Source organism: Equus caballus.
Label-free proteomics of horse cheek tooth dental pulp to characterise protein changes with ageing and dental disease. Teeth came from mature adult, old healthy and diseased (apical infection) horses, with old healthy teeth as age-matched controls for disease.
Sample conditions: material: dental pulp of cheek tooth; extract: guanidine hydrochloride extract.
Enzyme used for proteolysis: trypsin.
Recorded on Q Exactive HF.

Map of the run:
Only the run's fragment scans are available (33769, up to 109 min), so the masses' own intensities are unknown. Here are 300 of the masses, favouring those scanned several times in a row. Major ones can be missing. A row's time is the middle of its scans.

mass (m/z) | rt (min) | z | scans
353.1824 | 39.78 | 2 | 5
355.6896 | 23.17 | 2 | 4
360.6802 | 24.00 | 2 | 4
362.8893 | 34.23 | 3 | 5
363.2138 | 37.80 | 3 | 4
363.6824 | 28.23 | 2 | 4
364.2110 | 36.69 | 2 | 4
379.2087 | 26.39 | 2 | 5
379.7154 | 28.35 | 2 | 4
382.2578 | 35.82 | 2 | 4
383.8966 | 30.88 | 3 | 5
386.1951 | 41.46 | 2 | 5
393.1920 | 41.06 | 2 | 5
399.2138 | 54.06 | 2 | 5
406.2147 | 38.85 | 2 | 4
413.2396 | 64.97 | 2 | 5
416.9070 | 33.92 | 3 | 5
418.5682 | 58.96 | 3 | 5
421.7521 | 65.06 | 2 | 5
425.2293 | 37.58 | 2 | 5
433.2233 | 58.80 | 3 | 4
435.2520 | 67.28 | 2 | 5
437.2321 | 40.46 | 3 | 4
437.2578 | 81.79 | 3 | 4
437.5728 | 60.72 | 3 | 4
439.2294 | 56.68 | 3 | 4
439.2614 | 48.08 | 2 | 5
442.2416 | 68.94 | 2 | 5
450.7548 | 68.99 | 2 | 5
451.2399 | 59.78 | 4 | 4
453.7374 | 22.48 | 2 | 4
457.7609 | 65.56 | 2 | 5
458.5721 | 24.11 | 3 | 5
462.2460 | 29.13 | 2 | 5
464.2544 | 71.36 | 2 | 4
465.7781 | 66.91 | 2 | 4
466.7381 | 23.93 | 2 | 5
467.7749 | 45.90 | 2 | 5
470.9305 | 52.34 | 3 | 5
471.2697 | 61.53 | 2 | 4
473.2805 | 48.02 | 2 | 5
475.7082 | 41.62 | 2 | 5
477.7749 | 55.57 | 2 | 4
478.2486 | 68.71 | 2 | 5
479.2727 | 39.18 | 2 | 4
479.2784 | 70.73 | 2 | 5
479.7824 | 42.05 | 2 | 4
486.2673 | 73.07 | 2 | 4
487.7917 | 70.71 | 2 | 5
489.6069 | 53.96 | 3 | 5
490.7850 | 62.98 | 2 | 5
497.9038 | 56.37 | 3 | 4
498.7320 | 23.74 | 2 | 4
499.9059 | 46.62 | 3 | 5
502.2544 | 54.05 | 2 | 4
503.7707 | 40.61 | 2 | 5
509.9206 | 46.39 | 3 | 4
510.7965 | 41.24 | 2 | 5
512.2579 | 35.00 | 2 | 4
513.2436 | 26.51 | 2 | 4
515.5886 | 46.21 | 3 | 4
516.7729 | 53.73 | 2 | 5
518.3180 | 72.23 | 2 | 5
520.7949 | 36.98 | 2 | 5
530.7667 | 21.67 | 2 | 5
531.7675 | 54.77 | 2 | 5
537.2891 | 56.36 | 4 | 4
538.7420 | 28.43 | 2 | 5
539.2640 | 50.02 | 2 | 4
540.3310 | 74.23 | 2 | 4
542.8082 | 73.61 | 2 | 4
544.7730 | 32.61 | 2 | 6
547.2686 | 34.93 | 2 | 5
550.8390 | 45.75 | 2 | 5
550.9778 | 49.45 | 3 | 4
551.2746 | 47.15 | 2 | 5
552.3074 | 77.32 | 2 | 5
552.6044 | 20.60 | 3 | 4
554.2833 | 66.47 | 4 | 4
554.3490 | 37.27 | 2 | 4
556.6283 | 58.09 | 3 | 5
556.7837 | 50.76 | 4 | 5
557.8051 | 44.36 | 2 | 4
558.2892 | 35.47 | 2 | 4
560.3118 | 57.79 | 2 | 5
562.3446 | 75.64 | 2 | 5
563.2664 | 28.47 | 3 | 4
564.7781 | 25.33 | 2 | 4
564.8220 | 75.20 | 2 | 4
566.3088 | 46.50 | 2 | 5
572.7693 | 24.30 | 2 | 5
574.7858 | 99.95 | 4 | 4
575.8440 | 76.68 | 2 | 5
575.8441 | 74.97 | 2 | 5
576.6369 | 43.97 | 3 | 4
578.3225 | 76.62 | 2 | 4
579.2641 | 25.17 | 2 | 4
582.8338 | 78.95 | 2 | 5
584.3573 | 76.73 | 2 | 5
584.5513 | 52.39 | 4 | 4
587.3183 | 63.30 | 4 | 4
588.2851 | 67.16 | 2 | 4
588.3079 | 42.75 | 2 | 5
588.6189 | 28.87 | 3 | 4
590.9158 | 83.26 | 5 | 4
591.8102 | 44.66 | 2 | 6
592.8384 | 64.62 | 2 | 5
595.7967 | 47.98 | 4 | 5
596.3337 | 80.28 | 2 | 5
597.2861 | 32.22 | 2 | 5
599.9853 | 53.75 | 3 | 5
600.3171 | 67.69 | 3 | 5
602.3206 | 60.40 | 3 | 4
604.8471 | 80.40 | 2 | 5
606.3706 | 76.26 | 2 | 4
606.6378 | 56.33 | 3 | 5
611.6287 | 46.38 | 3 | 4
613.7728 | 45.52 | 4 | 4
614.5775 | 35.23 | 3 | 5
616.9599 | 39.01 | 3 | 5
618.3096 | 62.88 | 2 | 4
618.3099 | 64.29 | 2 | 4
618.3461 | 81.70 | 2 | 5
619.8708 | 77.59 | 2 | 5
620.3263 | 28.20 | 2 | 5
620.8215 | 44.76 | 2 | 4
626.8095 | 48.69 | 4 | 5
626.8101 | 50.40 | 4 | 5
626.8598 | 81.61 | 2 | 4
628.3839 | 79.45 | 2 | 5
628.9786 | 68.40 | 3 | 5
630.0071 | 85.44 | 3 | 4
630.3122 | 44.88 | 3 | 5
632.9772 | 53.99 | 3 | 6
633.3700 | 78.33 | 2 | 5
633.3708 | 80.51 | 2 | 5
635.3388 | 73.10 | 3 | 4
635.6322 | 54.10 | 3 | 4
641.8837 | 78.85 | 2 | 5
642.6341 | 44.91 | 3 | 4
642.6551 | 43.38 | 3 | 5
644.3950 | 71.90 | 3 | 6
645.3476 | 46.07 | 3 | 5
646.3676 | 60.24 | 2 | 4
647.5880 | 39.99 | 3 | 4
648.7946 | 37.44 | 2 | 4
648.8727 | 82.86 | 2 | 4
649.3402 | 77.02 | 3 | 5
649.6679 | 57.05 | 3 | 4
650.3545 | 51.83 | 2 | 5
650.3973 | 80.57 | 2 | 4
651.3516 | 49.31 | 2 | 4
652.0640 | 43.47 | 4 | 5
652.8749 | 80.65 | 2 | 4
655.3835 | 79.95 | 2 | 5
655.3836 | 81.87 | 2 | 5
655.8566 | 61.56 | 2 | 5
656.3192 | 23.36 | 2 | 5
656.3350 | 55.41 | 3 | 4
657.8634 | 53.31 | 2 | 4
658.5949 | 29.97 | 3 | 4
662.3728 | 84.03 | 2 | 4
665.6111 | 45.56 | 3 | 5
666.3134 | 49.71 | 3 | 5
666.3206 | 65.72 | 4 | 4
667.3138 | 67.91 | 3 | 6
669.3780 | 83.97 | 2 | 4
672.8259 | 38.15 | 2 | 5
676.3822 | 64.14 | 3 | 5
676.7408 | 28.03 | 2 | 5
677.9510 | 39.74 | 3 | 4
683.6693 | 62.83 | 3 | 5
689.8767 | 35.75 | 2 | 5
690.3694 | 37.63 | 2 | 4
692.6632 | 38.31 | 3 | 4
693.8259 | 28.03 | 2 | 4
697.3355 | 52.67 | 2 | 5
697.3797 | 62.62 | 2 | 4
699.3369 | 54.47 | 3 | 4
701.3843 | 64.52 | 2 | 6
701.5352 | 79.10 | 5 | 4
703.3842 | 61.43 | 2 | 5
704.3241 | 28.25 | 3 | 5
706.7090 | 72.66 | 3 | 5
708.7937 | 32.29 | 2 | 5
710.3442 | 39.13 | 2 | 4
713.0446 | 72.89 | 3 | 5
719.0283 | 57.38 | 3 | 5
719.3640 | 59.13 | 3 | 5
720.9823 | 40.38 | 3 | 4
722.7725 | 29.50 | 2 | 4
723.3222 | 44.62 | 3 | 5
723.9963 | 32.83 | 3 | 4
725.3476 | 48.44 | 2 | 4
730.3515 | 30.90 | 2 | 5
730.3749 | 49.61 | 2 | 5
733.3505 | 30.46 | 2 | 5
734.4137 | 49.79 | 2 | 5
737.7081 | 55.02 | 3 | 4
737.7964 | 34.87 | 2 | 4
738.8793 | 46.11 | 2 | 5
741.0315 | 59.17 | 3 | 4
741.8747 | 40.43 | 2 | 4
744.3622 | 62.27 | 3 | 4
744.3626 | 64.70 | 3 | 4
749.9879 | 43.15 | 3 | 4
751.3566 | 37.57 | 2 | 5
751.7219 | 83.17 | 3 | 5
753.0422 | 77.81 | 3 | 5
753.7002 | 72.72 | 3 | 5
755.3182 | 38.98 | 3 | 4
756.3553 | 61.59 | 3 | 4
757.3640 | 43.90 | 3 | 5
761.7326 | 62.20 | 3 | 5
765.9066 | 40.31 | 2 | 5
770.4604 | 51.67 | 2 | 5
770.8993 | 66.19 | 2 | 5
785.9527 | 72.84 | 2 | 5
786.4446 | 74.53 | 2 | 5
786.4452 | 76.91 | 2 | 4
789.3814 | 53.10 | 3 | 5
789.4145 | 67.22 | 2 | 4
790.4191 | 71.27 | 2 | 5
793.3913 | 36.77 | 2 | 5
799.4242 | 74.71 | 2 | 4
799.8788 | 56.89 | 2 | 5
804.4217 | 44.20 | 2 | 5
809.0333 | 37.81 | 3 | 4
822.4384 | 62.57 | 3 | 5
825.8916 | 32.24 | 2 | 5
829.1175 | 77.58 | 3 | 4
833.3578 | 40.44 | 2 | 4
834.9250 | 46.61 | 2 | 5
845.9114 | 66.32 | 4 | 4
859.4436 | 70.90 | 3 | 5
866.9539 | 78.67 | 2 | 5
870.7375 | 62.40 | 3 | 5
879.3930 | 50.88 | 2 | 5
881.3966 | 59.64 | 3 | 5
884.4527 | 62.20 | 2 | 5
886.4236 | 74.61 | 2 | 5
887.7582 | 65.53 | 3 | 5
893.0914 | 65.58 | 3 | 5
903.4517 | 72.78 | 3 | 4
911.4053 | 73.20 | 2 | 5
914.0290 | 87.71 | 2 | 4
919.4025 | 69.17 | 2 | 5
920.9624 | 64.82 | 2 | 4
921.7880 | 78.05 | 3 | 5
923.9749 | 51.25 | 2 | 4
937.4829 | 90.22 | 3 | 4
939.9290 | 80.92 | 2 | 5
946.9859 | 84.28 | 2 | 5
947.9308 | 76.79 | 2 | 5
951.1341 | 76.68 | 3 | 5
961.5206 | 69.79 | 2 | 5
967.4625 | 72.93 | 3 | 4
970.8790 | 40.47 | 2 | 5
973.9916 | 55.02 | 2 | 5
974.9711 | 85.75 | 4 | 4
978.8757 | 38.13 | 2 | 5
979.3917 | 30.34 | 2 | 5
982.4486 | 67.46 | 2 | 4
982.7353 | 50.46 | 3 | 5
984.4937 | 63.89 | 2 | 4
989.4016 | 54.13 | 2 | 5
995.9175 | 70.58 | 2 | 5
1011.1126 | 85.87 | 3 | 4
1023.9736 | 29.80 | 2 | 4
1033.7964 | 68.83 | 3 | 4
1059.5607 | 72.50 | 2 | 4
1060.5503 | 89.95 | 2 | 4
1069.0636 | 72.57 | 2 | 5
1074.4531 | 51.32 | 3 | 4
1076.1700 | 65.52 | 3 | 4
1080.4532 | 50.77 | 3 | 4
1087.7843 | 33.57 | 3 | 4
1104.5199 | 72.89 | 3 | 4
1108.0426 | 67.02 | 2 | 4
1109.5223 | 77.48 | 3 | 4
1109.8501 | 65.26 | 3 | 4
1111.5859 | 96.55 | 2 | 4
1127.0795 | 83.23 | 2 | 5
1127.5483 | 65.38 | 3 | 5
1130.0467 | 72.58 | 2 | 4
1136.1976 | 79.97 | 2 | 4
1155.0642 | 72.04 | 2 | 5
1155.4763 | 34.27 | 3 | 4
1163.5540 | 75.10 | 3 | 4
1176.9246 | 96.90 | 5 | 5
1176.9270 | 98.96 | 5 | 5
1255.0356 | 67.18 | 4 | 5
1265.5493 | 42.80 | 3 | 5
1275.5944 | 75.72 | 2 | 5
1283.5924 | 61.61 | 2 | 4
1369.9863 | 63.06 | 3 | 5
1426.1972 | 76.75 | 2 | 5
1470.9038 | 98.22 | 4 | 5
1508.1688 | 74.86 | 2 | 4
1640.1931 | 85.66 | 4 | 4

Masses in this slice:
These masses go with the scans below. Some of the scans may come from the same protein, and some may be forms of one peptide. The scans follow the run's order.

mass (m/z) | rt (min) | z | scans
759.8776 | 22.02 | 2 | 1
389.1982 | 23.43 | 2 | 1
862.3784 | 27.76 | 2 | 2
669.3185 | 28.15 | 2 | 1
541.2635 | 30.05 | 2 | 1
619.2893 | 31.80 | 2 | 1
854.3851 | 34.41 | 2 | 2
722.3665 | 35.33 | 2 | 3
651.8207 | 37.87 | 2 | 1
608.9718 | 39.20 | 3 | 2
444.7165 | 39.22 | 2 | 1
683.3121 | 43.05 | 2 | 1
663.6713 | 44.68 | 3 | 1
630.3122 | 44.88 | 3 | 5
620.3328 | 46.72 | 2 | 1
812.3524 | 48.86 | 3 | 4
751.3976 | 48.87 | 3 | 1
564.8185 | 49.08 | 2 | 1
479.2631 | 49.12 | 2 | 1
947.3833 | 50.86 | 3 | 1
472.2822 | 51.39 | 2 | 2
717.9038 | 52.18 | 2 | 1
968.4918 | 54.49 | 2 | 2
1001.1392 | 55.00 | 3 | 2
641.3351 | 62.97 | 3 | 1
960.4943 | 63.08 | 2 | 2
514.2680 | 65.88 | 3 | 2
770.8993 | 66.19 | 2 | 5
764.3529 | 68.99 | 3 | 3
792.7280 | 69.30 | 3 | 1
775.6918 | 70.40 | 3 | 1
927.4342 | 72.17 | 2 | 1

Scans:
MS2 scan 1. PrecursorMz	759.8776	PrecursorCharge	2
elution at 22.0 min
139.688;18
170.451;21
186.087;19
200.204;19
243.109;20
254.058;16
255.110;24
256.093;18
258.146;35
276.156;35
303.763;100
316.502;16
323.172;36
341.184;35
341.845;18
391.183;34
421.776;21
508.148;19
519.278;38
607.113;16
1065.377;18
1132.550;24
Candidate: QGSIEENQIKDEK as its M+1 isotope
Match confidence: 90%
Other contenders: n/a
Annotation: {"y2": 276.156, "y3": 391.183, "y4": 519.278, "y9": 1132.550, "b2": 186.087, "y2-H2O": 258.146, "b3-H2O": 255.110, "b3-NH3": 256.093}

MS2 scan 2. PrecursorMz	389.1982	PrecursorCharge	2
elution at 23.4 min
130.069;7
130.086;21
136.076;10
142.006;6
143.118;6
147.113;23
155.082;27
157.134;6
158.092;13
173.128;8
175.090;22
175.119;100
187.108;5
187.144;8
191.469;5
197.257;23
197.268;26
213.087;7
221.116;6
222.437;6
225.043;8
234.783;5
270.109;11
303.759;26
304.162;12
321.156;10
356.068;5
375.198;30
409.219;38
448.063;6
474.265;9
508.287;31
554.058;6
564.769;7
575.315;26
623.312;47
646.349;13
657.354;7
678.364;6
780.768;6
Candidate: GPDVAYR
Match confidence: 95%
Other contenders: n/a
Annotation: {"y1": 175.119, "y3": 409.219, "y4": 508.287, "y5": 623.312, "b2": 155.082, "b3": 270.109, "y1-NH3": 158.092, "y2-NH3": 321.156, "PD internal": 213.087, "Imm-Y": 136.076}

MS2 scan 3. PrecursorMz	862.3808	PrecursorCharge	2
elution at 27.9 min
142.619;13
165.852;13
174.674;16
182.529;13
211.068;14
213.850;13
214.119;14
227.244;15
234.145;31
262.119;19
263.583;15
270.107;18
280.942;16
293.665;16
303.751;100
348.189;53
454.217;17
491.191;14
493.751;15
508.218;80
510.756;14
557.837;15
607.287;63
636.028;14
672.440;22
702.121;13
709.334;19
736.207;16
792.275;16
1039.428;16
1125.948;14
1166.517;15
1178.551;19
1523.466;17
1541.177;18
Candidate: FNM[Oxidation]HGDANTIVC[Carbamidomethyl]NSK
Match confidence: 90%
Other contenders: n/a
Annotation: {"y2": 234.145, "y3": 348.189, "y4": 508.218, "y5": 607.287, "y11": 1178.551, "b2": 262.119, "y4-NH3": 491.191}

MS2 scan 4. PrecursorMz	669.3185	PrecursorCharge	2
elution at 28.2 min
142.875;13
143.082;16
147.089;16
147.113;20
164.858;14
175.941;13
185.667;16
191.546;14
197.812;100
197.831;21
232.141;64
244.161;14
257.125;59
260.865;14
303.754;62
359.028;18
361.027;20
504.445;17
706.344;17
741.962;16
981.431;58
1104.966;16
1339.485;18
Candidate: AANVSFQGSAGDGR as its M+1 isotope
Match confidence: 75%
Other contenders: n/a
Annotation: {"y2": 232.141, "y10": 981.431, "b2": 143.082, "b3": 257.125}

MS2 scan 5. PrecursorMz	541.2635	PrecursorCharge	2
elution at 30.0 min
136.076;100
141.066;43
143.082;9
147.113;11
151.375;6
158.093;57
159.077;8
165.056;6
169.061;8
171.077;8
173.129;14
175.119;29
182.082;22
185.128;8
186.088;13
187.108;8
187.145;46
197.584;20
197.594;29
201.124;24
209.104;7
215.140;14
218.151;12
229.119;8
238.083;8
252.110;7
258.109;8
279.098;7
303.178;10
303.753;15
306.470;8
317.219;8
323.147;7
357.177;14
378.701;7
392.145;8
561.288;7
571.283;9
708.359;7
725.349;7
Candidate: NASTFEDVAK
Match confidence: 99%
Other contenders: n/a
Annotation: {"y1": 147.113, "y2": 218.151, "y3": 317.219, "y5": 561.288, "y6": 708.359, "b2": 186.088, "y2-NH3": 201.124, "b2-NH3": 169.061, "a2": 158.093, "FED internal": 392.145}

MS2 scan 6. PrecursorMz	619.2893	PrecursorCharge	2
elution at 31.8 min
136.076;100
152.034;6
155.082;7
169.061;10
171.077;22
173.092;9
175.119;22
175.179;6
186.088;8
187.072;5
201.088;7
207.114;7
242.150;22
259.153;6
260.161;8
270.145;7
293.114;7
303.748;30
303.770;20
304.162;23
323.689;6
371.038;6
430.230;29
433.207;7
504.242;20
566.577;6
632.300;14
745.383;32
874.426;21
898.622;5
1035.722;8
Candidate: EAYELQAEER
Match confidence: 99%
Other contenders: n/a
Annotation: {"y1": 175.119, "y2": 304.162, "y3": 433.207, "y4": 504.242, "y5": 632.300, "y6": 745.383, "y7": 874.426, "b2": 201.088, "a2": 173.092, "LQ internal": 242.150, "YE internal": 293.114, "Imm-Y": 136.076}

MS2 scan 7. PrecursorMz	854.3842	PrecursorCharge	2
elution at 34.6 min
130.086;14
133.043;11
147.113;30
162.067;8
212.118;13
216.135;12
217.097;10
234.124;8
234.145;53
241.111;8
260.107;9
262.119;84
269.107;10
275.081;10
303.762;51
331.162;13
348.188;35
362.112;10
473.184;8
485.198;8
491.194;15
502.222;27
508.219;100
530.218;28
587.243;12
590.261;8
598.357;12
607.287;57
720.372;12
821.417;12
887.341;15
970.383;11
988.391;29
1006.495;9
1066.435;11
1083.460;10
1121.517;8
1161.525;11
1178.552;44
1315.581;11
Relative to scan 3, the neutral mass is about 15.99 Da lighter. Recurring here: that scan's b2, y2, y3, y4, y5 and y11.
Candidate: FNMHGDANTIVC[Carbamidomethyl]NSK
Match confidence: 99%
Other contenders: n/a
Annotation: {"y1": 147.113, "y2": 234.145, "y3": 348.188, "y4": 508.219, "y5": 607.287, "y6": 720.372, "y7": 821.417, "y9": 1006.495, "y10": 1121.517, "y11": 1178.552, "b2": 262.119, "b4": 530.218, "b5": 587.243, "b8": 887.341, "b9": 988.391, "y1-NH3": 130.086, "y2-H2O": 216.135, "y3-NH3": 331.162, "y4-NH3": 491.194, "y5-NH3": 590.261, "y11-NH3": 1161.525, "b9-H2O": 970.383, "b10-H2O": 1083.460, "a2": 234.124, "a4": 502.222, "MH-CO internal": 241.111, "VC[Carbamidomethyl] internal": 260.107, "MH internal": 269.107, "C[Carbamidomethyl]N internal": 275.081, "C[Carbamidomethyl]NS internal": 362.112, "Imm-C(cam)": 133.043}

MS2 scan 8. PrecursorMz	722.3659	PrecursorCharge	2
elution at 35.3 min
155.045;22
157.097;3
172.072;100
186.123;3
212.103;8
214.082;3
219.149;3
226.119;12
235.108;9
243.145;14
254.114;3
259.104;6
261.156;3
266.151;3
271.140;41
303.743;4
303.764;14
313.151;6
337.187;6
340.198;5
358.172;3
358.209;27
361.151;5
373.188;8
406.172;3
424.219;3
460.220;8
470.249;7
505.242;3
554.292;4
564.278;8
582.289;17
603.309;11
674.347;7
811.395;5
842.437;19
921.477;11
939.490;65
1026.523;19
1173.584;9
Candidate: GNVFSPPAASGTPNK
Match confidence: 99%
Other contenders: n/a
Annotation: {"y2": 261.156, "y3": 358.209, "y6": 603.309, "y7": 674.347, "y9": 842.437, "y10": 939.490, "y10++": 470.249, "y11": 1026.523, "y12": 1173.584, "b2": 172.072, "b3": 271.140, "b5": 505.242, "y3-H2O": 340.198, "y10-H2O": 921.477, "b2-NH3": 155.045, "b3-NH3": 254.114, "a3": 243.145, "PN internal": 212.103, "FS internal": 235.108, "PPA internal": 266.151, "TPN internal": 313.151, "PPAA internal": 337.187, "PPAAS internal": 424.219}

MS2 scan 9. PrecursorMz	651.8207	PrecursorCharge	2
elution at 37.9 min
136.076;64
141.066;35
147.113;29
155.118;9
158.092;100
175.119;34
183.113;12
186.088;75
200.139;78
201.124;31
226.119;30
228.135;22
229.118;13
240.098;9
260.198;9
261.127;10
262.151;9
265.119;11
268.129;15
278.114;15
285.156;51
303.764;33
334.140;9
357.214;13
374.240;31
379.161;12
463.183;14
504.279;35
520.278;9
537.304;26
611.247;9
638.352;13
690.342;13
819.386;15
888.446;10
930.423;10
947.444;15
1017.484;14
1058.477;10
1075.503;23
Candidate: NLQQEADELSR
Match confidence: 99%
Other contenders: n/a
Annotation: {"y1": 175.119, "y2": 262.151, "y4": 504.279, "y6": 690.342, "y7": 819.386, "y8": 947.444, "y9": 1075.503, "b2": 228.135, "y1-NH3": 158.092, "y8-NH3": 930.423, "y9-NH3": 1058.477, "a2": 200.139}

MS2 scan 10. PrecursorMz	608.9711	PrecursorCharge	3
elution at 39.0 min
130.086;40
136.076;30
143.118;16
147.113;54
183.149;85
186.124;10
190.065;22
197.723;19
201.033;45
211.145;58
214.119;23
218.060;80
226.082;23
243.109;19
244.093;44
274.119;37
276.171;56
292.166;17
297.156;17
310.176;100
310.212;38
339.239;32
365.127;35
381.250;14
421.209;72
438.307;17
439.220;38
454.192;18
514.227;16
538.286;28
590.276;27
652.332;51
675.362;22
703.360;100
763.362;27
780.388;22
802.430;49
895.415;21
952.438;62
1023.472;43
Candidate: GC[Carbamidomethyl]FKPIVAGDQNVEYK
Match confidence: 99%
Other contenders: n/a
Annotation: {"y1": 147.113, "y2": 310.176, "y3": 439.220, "y4": 538.286, "y5": 652.332, "y6": 780.388, "y7": 895.415, "y8": 952.438, "y9": 1023.472, "b2": 218.060, "b3": 365.127, "b5": 590.276, "b6": 703.360, "b7": 802.430, "y1-NH3": 130.086, "y2-H2O": 292.166, "y3-H2O": 421.209, "y6-NH3": 763.362, "a2": 190.065, "a6": 675.362, "PI-CO internal": 183.149, "NV-CO internal": 186.124, "PI internal": 211.145, "NV internal": 214.119, "QN internal": 243.109, "DQ internal": 244.093, "FK internal": 276.171, "PIV internal": 310.212, "KPI internal": 339.239, "PIVA internal": 381.250, "KPIV internal": 438.307, "Imm-Y": 136.076}

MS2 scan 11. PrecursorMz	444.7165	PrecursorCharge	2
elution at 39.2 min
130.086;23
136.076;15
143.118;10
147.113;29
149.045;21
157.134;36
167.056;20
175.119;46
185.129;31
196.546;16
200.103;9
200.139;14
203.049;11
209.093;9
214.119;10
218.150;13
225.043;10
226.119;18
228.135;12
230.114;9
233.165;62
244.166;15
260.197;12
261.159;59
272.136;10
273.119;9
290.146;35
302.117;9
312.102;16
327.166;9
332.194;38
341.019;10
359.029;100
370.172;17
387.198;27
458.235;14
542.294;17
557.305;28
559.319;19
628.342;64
Candidate: C[Pyro-carbamidomethyl]SVNLANK
Match confidence: 70%
Other contenders: n/a
Annotation: {"y1": 147.113, "y2": 261.159, "y3": 332.194, "y5": 559.319, "y1-NH3": 130.086, "y5-NH3": 542.294, "b3-H2O": 312.102, "a2": 203.049, "a3": 302.117}

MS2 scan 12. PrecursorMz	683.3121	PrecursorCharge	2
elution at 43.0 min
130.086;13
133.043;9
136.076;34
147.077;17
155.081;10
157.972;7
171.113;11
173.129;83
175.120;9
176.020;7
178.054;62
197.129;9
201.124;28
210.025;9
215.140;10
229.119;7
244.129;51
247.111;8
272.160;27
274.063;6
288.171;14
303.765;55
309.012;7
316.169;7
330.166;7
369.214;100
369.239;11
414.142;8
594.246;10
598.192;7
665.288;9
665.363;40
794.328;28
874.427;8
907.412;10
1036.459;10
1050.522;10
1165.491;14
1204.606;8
Candidate: TVEEIEAC[Carbamidomethyl]MAGR
Match confidence: 99%
Other contenders: n/a
Annotation: {"y1": 175.120, "y5": 594.246, "y6": 665.288, "y7": 794.328, "y8": 907.412, "y9": 1036.459, "y10": 1165.491, "b2": 201.124, "b3": 330.166, "a2": 173.129, "Imm-C(cam)": 133.043}

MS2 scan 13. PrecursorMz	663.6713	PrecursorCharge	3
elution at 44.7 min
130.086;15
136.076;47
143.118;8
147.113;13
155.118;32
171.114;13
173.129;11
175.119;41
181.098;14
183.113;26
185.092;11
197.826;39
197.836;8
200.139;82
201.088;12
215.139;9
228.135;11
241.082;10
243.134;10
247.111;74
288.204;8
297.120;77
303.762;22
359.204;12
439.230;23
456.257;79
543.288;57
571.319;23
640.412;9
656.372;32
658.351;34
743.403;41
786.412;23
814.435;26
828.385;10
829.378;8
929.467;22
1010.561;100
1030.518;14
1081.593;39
Candidate: QKEFDPTITDASLSPPSR
Match confidence: 99%
Other contenders: n/a
Annotation: {"y1": 175.119, "y3": 359.204, "y4": 456.257, "y5": 543.288, "y6": 656.372, "y7": 743.403, "y8": 814.435, "y9": 929.467, "y10": 1030.518, "y4-NH3": 439.230, "b3-NH3++": 185.092, "b7-H2O": 828.385, "b7-NH3": 829.378}

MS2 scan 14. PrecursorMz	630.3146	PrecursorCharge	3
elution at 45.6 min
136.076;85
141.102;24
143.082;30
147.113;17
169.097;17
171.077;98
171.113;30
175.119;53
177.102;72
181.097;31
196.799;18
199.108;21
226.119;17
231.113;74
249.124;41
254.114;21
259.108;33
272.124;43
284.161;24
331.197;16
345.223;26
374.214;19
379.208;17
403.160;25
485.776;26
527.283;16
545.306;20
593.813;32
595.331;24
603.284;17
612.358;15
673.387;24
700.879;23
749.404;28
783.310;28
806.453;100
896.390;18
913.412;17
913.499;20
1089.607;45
Candidate: EFDPTITDASLSPPSRR
Match confidence: 90%
Other contenders: n/a
Annotation: {"y1": 175.119, "y5": 612.358, "y9++": 485.776, "y11++": 593.813, "y13++": 700.879, "y14++": 749.404, "y5-NH3": 595.331, "b2-H2O": 259.108, "a2": 249.124}

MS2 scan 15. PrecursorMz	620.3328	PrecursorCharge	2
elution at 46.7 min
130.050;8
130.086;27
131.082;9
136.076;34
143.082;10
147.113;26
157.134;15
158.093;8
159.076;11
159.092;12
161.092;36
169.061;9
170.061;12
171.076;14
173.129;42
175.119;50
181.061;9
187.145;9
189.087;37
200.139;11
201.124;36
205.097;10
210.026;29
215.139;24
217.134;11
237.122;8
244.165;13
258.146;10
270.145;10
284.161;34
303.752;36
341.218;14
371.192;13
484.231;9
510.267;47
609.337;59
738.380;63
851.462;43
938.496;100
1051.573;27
Candidate: TSLSLEVATYR
Match confidence: 99%
Other contenders: n/a
Annotation: {"y1": 175.119, "y4": 510.267, "y5": 609.337, "y6": 738.380, "y7": 851.462, "y8": 938.496, "y9": 1051.573, "b2": 189.087, "y1-NH3": 158.093, "b2-H2O": 171.076, "b3-H2O": 284.161, "b4-H2O": 371.192, "a2": 161.092, "SL-CO internal": 173.129, "SL internal": 201.124, "Imm-Y": 136.076}

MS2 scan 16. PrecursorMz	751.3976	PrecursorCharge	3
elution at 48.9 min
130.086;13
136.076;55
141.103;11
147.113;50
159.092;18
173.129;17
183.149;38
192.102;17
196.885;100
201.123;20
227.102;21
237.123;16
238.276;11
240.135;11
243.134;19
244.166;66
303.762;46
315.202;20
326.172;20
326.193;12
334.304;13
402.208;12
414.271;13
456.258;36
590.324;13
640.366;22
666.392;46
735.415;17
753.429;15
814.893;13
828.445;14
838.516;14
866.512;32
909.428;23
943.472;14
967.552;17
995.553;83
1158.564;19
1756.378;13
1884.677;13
Candidate: GREIPISLEVSQDSTPEVAPK
Match confidence: 99%
Other contenders: n/a
Annotation: {"y1": 147.113, "y2": 244.166, "y3": 315.202, "y4": 414.271, "y6": 640.366, "y8": 828.445, "y9": 943.472, "y11": 1158.564, "b4": 456.258, "b6": 666.392, "b7": 753.429, "b8": 866.512, "b9": 995.553, "y1-NH3": 130.086, "b7-H2O": 735.415, "a8": 838.516, "a9": 967.552, "IS-CO internal": 173.129, "IS internal": 201.123, "PE internal": 227.102, "EI internal": 243.134, "PEV internal": 326.172}

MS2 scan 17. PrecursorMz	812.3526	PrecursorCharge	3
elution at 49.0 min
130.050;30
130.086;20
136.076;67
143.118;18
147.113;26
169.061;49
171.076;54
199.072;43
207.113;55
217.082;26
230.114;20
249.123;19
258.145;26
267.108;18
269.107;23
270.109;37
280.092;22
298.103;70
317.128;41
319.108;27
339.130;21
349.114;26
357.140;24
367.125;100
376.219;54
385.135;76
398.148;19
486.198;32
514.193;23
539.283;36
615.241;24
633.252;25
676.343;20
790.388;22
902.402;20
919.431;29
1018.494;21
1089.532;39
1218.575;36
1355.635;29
Candidate: EGMVSIM[Oxidation]SYRN[Deamidated]ADYSYSMWK
Match confidence: 30%
Other contenders: n/a
Annotation: {"y1": 147.113, "y10++": 633.252, "y1-NH3": 130.086, "b2-H2O": 169.061, "b5-H2O": 486.198, "Imm-Y": 136.076}

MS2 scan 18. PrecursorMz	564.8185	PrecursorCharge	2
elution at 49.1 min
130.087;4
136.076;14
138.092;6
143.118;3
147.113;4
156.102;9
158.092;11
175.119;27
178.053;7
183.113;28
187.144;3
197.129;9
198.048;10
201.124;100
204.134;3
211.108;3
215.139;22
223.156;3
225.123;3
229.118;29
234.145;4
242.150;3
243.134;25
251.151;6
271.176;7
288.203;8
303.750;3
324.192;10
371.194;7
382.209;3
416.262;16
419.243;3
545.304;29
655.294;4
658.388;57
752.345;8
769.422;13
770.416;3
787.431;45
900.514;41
Candidate: EVLELEQLR
Match confidence: 99%
Other contenders: n/a
Annotation: {"y1": 175.119, "y2": 288.203, "y3": 416.262, "y4": 545.304, "y5": 658.388, "y6": 787.431, "y7": 900.514, "b2": 229.118, "y1-NH3": 158.092, "y2-NH3": 271.176, "y6-H2O": 769.422, "b2-H2O": 211.108, "b3-H2O": 324.192, "a2": 201.124, "LE-CO internal": 215.139, "LE-H2O internal": 225.123, "QL internal": 242.150, "LE internal": 243.134, "LEQ internal": 371.194}

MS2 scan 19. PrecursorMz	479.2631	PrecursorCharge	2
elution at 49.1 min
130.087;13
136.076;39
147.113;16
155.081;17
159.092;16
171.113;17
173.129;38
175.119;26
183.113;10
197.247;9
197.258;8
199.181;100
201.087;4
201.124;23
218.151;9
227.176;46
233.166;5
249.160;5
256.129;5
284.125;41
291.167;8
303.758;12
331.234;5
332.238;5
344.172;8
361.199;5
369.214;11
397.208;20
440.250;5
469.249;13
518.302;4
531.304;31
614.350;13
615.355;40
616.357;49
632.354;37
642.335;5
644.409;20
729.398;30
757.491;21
Candidate: IDPTGIWR
Match confidence: 99%
Other contenders: n/a
Annotation: {"y1": 175.119, "y2": 361.199, "y4": 531.304, "y5": 632.354, "y6": 729.398, "y2-NH3": 344.172, "a2": 201.124, "PTG internal": 256.129, "PTGI internal": 369.214, "Imm-W": 159.092}

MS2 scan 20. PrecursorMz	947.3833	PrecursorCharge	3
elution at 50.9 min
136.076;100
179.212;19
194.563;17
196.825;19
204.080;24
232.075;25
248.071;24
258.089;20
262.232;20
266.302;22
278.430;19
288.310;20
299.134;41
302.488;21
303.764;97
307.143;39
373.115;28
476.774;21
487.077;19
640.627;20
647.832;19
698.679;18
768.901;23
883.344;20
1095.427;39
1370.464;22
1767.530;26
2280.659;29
Candidate: SC[Carbamidomethyl]AC[Carbamidomethyl]NPLGTIPGGSPC[Carbamidomethyl]DSGTGYC[Carbamidomethyl]YC[Carbamidomethyl]K as its M+1 isotope
Match confidence: 60%
Other contenders: n/a
Annotation: {"y2": 307.143, "y9": 1095.427, "y11": 1370.464, "y16++": 883.344, "b2": 248.071, "PGGS internal": 299.134, "Imm-Y": 136.076}

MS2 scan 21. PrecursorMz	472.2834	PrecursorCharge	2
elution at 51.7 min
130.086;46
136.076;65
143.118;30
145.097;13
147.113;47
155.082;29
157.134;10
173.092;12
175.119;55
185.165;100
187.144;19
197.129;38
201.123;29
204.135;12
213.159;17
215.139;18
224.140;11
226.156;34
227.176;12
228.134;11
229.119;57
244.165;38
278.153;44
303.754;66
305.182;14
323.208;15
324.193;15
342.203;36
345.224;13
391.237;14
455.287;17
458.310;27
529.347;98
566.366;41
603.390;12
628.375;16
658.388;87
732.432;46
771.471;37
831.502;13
Candidate: ATLEALLGR
Match confidence: 99%
Other contenders: n/a
Annotation: {"y1": 175.119, "y3": 345.224, "y4": 458.310, "y5": 529.347, "y6": 658.388, "y7": 771.471, "b2": 173.092, "b2-H2O": 155.082, "a2": 145.097}
Looks chimeric with: IVEVLLMK, 2+, precursor 472.80. Ions: y1 147.113, b2 213.159, y2 278.153, b3 342.203, y3 391.237, y5 603.390, y6 732.432, y7 831.502

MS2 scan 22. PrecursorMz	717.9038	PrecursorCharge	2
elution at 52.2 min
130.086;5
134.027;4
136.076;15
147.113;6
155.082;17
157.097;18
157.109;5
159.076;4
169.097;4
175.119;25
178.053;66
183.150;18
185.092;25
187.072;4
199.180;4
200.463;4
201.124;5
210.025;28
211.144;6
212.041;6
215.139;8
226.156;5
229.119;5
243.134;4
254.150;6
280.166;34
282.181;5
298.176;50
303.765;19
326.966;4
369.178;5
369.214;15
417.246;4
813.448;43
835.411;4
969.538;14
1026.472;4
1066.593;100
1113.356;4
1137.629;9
Candidate: SPLAPGVPAVELER
Match confidence: 99%
Other contenders: n/a
Annotation: {"y1": 175.119, "y3": 417.246, "y7": 813.448, "y9": 969.538, "y10": 1066.593, "y11": 1137.629, "b2": 185.092, "b3": 298.176, "b4": 369.214, "y1-H2O": 157.109, "b3-H2O": 280.166, "a2": 157.097, "PG internal": 155.082, "AP internal": 169.097, "PL-CO internal": 183.150, "VE-CO internal": 201.124, "PL internal": 211.144, "EL-CO internal": 215.139, "VE internal": 229.119, "EL internal": 243.134, "PGV internal": 254.150, "PLA internal": 282.181}

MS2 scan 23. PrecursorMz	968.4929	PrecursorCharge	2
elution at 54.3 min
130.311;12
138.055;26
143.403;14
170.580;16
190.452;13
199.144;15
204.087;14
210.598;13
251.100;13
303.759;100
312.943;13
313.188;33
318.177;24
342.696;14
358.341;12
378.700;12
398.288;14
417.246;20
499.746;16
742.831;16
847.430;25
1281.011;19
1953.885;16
Candidate: VVNVEIIEEPM[Oxidation]SYVGGGK
Match confidence: 60%
Other contenders: n/a
Annotation: {"y4": 318.177, "y5": 417.246, "b2": 199.144, "b3": 313.188, "y9-CH4SO": 847.430}

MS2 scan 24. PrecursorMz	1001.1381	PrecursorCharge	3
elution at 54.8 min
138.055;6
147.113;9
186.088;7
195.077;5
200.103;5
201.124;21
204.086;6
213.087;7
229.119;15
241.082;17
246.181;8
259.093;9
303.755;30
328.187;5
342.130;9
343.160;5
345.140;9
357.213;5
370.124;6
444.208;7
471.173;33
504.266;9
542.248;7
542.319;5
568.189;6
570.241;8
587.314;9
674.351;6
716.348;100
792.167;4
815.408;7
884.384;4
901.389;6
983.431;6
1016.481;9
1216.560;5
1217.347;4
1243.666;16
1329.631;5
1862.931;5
Candidate: QEEESLGQVTDQVEVNAQNSVPDEEVK as its M+1 isotope
Match confidence: 90%
Other contenders: n/a
Annotation: {"y1": 147.113, "y2": 246.181, "y4": 504.266, "y6": 716.348, "y7": 815.408, "y9": 1016.481, "y12": 1329.631, "b8": 901.389, "y3-H2O": 357.213, "b2-NH3": 241.082, "b3-NH3": 370.124, "b9-NH3": 983.431, "GQ internal": 186.088, "AQ internal": 200.103, "SL internal": 201.124, "PD internal": 213.087, "VE internal": 229.119, "EE internal": 259.093, "VEV internal": 328.187, "PDE internal": 342.130, "DQV internal": 343.160, "TDQ internal": 345.140, "QVTD internal": 444.208, "PDEE internal": 471.173, "PDEEV internal": 570.241}

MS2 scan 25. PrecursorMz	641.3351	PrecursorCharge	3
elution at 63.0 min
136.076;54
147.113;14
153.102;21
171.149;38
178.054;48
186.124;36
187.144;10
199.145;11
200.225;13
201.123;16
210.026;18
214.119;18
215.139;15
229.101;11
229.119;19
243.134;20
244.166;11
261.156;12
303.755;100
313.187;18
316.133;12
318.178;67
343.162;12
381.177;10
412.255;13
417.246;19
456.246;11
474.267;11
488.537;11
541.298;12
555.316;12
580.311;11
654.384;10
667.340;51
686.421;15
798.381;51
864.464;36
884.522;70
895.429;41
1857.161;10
Candidate: VVNVEIIEEPMSYVGGGK as its M+2 isotope
Match confidence: 99%
Other contenders: n/a
Annotation: {"y1": 147.113, "y3": 261.156, "y4": 318.178, "y5": 417.246, "y6": 580.311, "y7": 667.340, "y8": 798.381, "y9": 895.429, "b2": 199.145, "b3": 313.187, "b4": 412.255, "b5": 541.298, "b6": 654.384, "y2-H2O": 186.124, "a2": 171.149, "VE-CO internal": 201.123, "VN internal": 214.119, "EI-CO internal": 215.139, "PM internal": 229.101, "VE internal": 229.119, "EI internal": 243.134, "PMS internal": 316.133, "NVE internal": 343.162, "NVEI internal": 456.246, "Imm-Y": 136.076}

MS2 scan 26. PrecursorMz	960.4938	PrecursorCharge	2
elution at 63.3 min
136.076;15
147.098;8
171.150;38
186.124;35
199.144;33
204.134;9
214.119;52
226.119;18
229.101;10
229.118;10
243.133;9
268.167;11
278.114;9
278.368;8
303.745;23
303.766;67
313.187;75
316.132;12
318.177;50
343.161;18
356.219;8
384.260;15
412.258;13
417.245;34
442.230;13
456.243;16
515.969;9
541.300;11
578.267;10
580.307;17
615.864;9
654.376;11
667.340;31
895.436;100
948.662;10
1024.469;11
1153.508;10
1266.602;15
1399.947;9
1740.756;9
Candidate: VVNVEIIEEPMSYVGGGK
Match confidence: 99%
Other contenders: n/a
Annotation: {"y2": 204.134, "y4": 318.177, "y5": 417.245, "y6": 580.307, "y7": 667.340, "y9": 895.436, "y10": 1024.469, "y11": 1153.508, "y12": 1266.602, "b2": 199.144, "b3": 313.187, "b4": 412.258, "b5": 541.300, "b6": 654.376, "y2-H2O": 186.124, "a2": 171.150, "a4": 384.260, "VN internal": 214.119, "PM internal": 229.101, "VE internal": 229.118, "EI internal": 243.133, "PMS internal": 316.132, "NVE internal": 343.161, "EII internal": 356.219, "VNVE internal": 442.230, "NVEI internal": 456.243, "PMSYV internal": 578.267, "Imm-Y": 136.076}

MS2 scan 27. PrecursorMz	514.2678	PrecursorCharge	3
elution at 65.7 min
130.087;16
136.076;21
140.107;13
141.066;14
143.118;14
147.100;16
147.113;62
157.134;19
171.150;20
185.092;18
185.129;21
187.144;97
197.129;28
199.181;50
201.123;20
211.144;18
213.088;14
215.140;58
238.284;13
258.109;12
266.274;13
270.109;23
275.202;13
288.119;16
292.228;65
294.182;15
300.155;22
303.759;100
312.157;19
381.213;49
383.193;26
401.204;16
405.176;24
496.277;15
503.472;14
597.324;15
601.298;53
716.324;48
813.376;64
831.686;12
Candidate: ADLTITLPDGYSFK
Match confidence: 99%
Other contenders: n/a
Annotation: {"y1": 147.113, "y2": 294.182, "y3": 381.213, "y5": 601.298, "y6": 716.324, "y7": 813.376, "b3": 300.155, "b4": 401.204, "y1-NH3": 130.087, "b4-H2O": 383.193, "b5-H2O": 496.277, "b6-H2O": 597.324, "PDG internal": 270.109, "Imm-Y": 136.076}

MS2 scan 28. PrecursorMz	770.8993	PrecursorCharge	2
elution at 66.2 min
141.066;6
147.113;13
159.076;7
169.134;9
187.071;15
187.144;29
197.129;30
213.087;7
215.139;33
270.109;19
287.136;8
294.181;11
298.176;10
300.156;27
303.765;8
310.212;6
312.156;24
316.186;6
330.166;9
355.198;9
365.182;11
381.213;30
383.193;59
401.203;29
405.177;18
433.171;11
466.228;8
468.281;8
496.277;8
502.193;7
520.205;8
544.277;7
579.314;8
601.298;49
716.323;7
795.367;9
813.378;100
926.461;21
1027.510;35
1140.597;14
The same neutral mass as scan 27, at another charge and at about the same time. Recurring here: that scan's b3, b4, y1, y2, y3, y5, y6 and y7.
Candidate: ADLTITLPDGYSFK
Match confidence: 99%
Other contenders: n/a
Annotation: {"y1": 147.113, "y2": 294.181, "y3": 381.213, "y4": 544.277, "y5": 601.298, "y6": 716.323, "y7": 813.378, "y8": 926.461, "y9": 1027.510, "y10": 1140.597, "b2": 187.071, "b3": 300.156, "b4": 401.203, "y7-H2O": 795.367, "b4-H2O": 383.193, "b5-H2O": 496.277, "a2": 159.076, "LT-CO internal": 187.144, "LT-H2O internal": 197.129, "PD internal": 213.087, "LT internal": 215.139, "PDG internal": 270.109, "TIT-H2O internal": 298.176, "DLT-H2O internal": 312.156, "TIT internal": 316.186, "DLT internal": 330.166, "PDGY internal": 433.171, "PDGYS internal": 520.205}

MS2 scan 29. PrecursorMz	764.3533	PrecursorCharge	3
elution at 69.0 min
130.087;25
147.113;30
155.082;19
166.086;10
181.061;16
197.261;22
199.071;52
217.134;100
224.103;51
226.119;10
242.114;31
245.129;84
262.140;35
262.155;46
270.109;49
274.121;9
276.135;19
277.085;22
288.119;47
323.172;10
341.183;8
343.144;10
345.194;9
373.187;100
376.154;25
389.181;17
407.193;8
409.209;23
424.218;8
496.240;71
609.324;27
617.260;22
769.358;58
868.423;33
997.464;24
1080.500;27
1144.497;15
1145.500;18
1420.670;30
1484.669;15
Candidate: ESAFPFQPGSVM[Oxidation]EVC[Carbamidomethyl]ISFDK
Match confidence: 99%
Other contenders: n/a
Annotation: {"y1": 147.113, "y2": 262.140, "y3": 409.209, "y4": 496.240, "y5": 609.324, "y6": 769.358, "y7": 868.423, "y8": 997.464, "y9": 1144.497, "y13": 1484.669, "b3": 288.119, "y1-NH3": 130.087, "y9-CH4SO": 1080.500, "y13-CH4SO": 1420.670, "b2-H2O": 199.071, "b3-H2O": 270.109, "PG internal": 155.082, "FP-CO internal": 217.134, "PGS-H2O internal": 224.103, "QP internal": 226.119, "PGS internal": 242.114, "FP internal": 245.129, "C[Carbamidomethyl]I internal": 274.121, "FQ internal": 276.135, "M[Oxidation]E internal": 277.085, "PGSV internal": 341.183, "PFQ internal": 373.187, "VM[Oxidation]E internal": 376.154, "PGSVM[Oxidation]E internal": 617.260, "y9 isotope": 1145.500}

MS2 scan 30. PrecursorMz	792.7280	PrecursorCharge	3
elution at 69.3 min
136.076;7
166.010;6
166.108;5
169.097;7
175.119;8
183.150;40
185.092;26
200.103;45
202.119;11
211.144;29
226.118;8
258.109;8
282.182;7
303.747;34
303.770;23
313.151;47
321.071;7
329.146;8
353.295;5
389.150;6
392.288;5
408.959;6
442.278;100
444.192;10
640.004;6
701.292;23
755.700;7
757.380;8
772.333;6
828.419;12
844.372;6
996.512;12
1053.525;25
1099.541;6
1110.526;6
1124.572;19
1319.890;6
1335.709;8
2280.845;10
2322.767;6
Candidate: [Acetyl]-AAQMQEAAAGAPLAGPAAEADPLGR
Match confidence: 99%
Other contenders: n/a
Annotation: {"y1": 175.119, "y4": 442.278, "y7": 757.380, "y8": 828.419, "y10": 996.512, "y11": 1053.525, "y12": 1124.572, "b2": 185.092, "b3": 313.151, "b4": 444.192, "b6": 701.292, "b7": 772.333, "AP internal": 169.097, "PL-CO internal": 183.150, "AQ internal": 200.103, "PL internal": 211.144, "GAP internal": 226.118, "QE internal": 258.109, "APL internal": 282.182, "QEA internal": 329.146, "MQE internal": 389.150}

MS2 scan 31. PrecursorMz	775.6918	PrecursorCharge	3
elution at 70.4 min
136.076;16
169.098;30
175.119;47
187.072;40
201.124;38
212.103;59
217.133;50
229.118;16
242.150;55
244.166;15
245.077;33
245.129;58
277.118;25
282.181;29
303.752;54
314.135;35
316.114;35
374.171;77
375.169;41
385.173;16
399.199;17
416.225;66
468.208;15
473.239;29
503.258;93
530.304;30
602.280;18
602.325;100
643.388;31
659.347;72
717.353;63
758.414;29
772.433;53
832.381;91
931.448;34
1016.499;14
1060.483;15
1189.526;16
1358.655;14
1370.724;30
Candidate: ADEFSIPFEVEEVDDVSPGSR as its M+1 isotope
Match confidence: 99%
Other contenders: n/a
Annotation: {"y1": 175.119, "y4": 416.225, "y5": 503.258, "y6": 602.325, "y7": 717.353, "y8": 832.381, "y9": 931.448, "y10": 1060.483, "y11": 1189.526, "b2": 187.072, "b3": 316.114, "y4-NH3": 399.199, "SI internal": 201.124, "PF-CO internal": 217.133, "EV internal": 229.118, "DE internal": 245.077, "PF internal": 245.129, "EF internal": 277.118, "PFE internal": 374.171, "PFEV internal": 473.239, "PFEVE internal": 602.280}

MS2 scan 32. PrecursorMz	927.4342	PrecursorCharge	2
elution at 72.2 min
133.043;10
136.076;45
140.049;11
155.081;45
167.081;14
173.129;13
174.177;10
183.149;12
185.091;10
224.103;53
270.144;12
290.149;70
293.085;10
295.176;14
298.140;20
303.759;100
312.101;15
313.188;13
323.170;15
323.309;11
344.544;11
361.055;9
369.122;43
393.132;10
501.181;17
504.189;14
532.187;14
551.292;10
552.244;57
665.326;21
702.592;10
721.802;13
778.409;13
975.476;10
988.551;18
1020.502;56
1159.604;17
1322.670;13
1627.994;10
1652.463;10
Candidate: C[Pyro-carbamidomethyl]APGYYGNPLLIGSTC[Carbamidomethyl]K
Match confidence: 70%
Other contenders: n/a
Annotation: {"y5": 552.244, "y6": 665.326, "y7": 778.409, "y9": 988.551, "y11": 1159.604, "y12": 1322.670, "b3": 312.101, "b4": 369.122, "b5": 532.187, "a5": 504.189, "Imm-C(cam)": 133.043, "Imm-Y": 136.076}

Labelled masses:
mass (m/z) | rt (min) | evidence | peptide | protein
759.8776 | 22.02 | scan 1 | QGSIEENQIKDEK as its M+1 isotope | CALD1
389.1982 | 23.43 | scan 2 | GPDVAYR | COL5A1
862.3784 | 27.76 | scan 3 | FNM[Oxidation]HGDANTIVC[Carbamidomethyl]NSK | Galectin (A0A9L0RP68)
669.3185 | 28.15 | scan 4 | AANVSFQGSAGDGR as its M+1 isotope (uncertain) | SYNM, if the peptide is right
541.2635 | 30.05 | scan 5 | NASTFEDVAK | CTTN
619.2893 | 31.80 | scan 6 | EAYELQAEER | SYNM
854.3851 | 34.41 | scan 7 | FNMHGDANTIVC[Carbamidomethyl]NSK | Galectin (A0A9L0RP68)
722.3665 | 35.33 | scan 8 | GNVFSPPAASGTPNK | CALD1
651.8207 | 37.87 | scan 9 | NLQQEADELSR | LAMA4
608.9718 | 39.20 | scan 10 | GC[Carbamidomethyl]FKPIVAGDQNVEYK | FHL1
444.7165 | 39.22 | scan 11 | C[Pyro-carbamidomethyl]SVNLANK (uncertain) | FHL1, if the peptide is right
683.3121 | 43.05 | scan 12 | TVEEIEAC[Carbamidomethyl]MAGR | PEPD
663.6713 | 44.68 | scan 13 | QKEFDPTITDASLSPPSR | CALD1
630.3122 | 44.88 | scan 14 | EFDPTITDASLSPPSRR | CALD1
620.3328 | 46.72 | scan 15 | TSLSLEVATYR | SYNM
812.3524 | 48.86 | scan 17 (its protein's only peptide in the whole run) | EGMVSIM[Oxidation]SYRN[Deamidated]ADYSYSMWK (only a guess) | Complement C5 (A0A9L0RMF3), if the peptide is right (rests on one peptide)
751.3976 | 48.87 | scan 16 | GREIPISLEVSQDSTPEVAPK | SYNM
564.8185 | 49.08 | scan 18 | EVLELEQLR | SYNM
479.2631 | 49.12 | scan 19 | IDPTGIWR | SYNM
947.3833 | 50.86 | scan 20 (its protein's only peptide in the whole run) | SC[Carbamidomethyl]AC[Carbamidomethyl]NPLGTIPGGSPC[Carbamidomethyl]DSGTGYC[Carbamidomethyl]YC[Carbamidomethyl]K as its M+1 isotope (uncertain) | LAMB1, if the peptide is right (rests on one peptide)
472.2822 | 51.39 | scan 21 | ATLEALLGR | SYNM
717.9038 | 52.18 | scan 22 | SPLAPGVPAVELER | RNF114
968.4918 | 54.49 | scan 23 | VVNVEIIEEPM[Oxidation]SYVGGGK (uncertain) | SYNM, if the peptide is right
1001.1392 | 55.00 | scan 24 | QEEESLGQVTDQVEVNAQNSVPDEEVK as its M+1 isotope | CALD1
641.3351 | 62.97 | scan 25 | VVNVEIIEEPMSYVGGGK as its M+2 isotope | SYNM
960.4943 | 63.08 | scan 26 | VVNVEIIEEPMSYVGGGK | SYNM
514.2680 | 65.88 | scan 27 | ADLTITLPDGYSFK | Galectin (A0A9L0RP68)
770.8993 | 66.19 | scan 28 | ADLTITLPDGYSFK | Galectin (A0A9L0RP68)
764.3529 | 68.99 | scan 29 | ESAFPFQPGSVM[Oxidation]EVC[Carbamidomethyl]ISFDK | Galectin (A0A9L0RP68)
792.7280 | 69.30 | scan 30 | [Acetyl]-AAQMQEAAAGAPLAGPAAEADPLGR | RNF114
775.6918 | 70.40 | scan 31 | ADEFSIPFEVEEVDDVSPGSR as its M+1 isotope | SYNM
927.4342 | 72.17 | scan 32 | C[Pyro-carbamidomethyl]APGYYGNPLLIGSTC[Carbamidomethyl]K (uncertain) | LAMA4, if the peptide is right

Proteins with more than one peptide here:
- Scans 1, 8, 13, 14 and 24: 5 peptides of Caldesmon 1 (CALD1, A0A3Q2HWP2). These scans cover residues 54-80, 118-136, 200-212 and 463-477 of its 537 residues.
- Scans 3, 7, 27, 28 and 29: 3 peptides of Galectin (A0A9L0RP68). These scans cover residues 50-64 and 75-108 of its 149 residues.
- Scans 6, 15, 16, 18, 19, 21, 25, 26 and 31: 8 peptides of Synemin (SYNM, A0A9L0S1K2). These scans cover residues 128-136, 240-248, 260-269, 302-312, 572-592, 743-781 and 1127-1134 of its 1568 residues. Scans 4 and 23 may belong here too.
- Scans 22 and 30: 2 peptides of E3 ubiquitin-protein ligase RNF114 (RNF114, A0A9L0REQ6). These scans cover residues 2-26 and 69-82 of its 244 residues.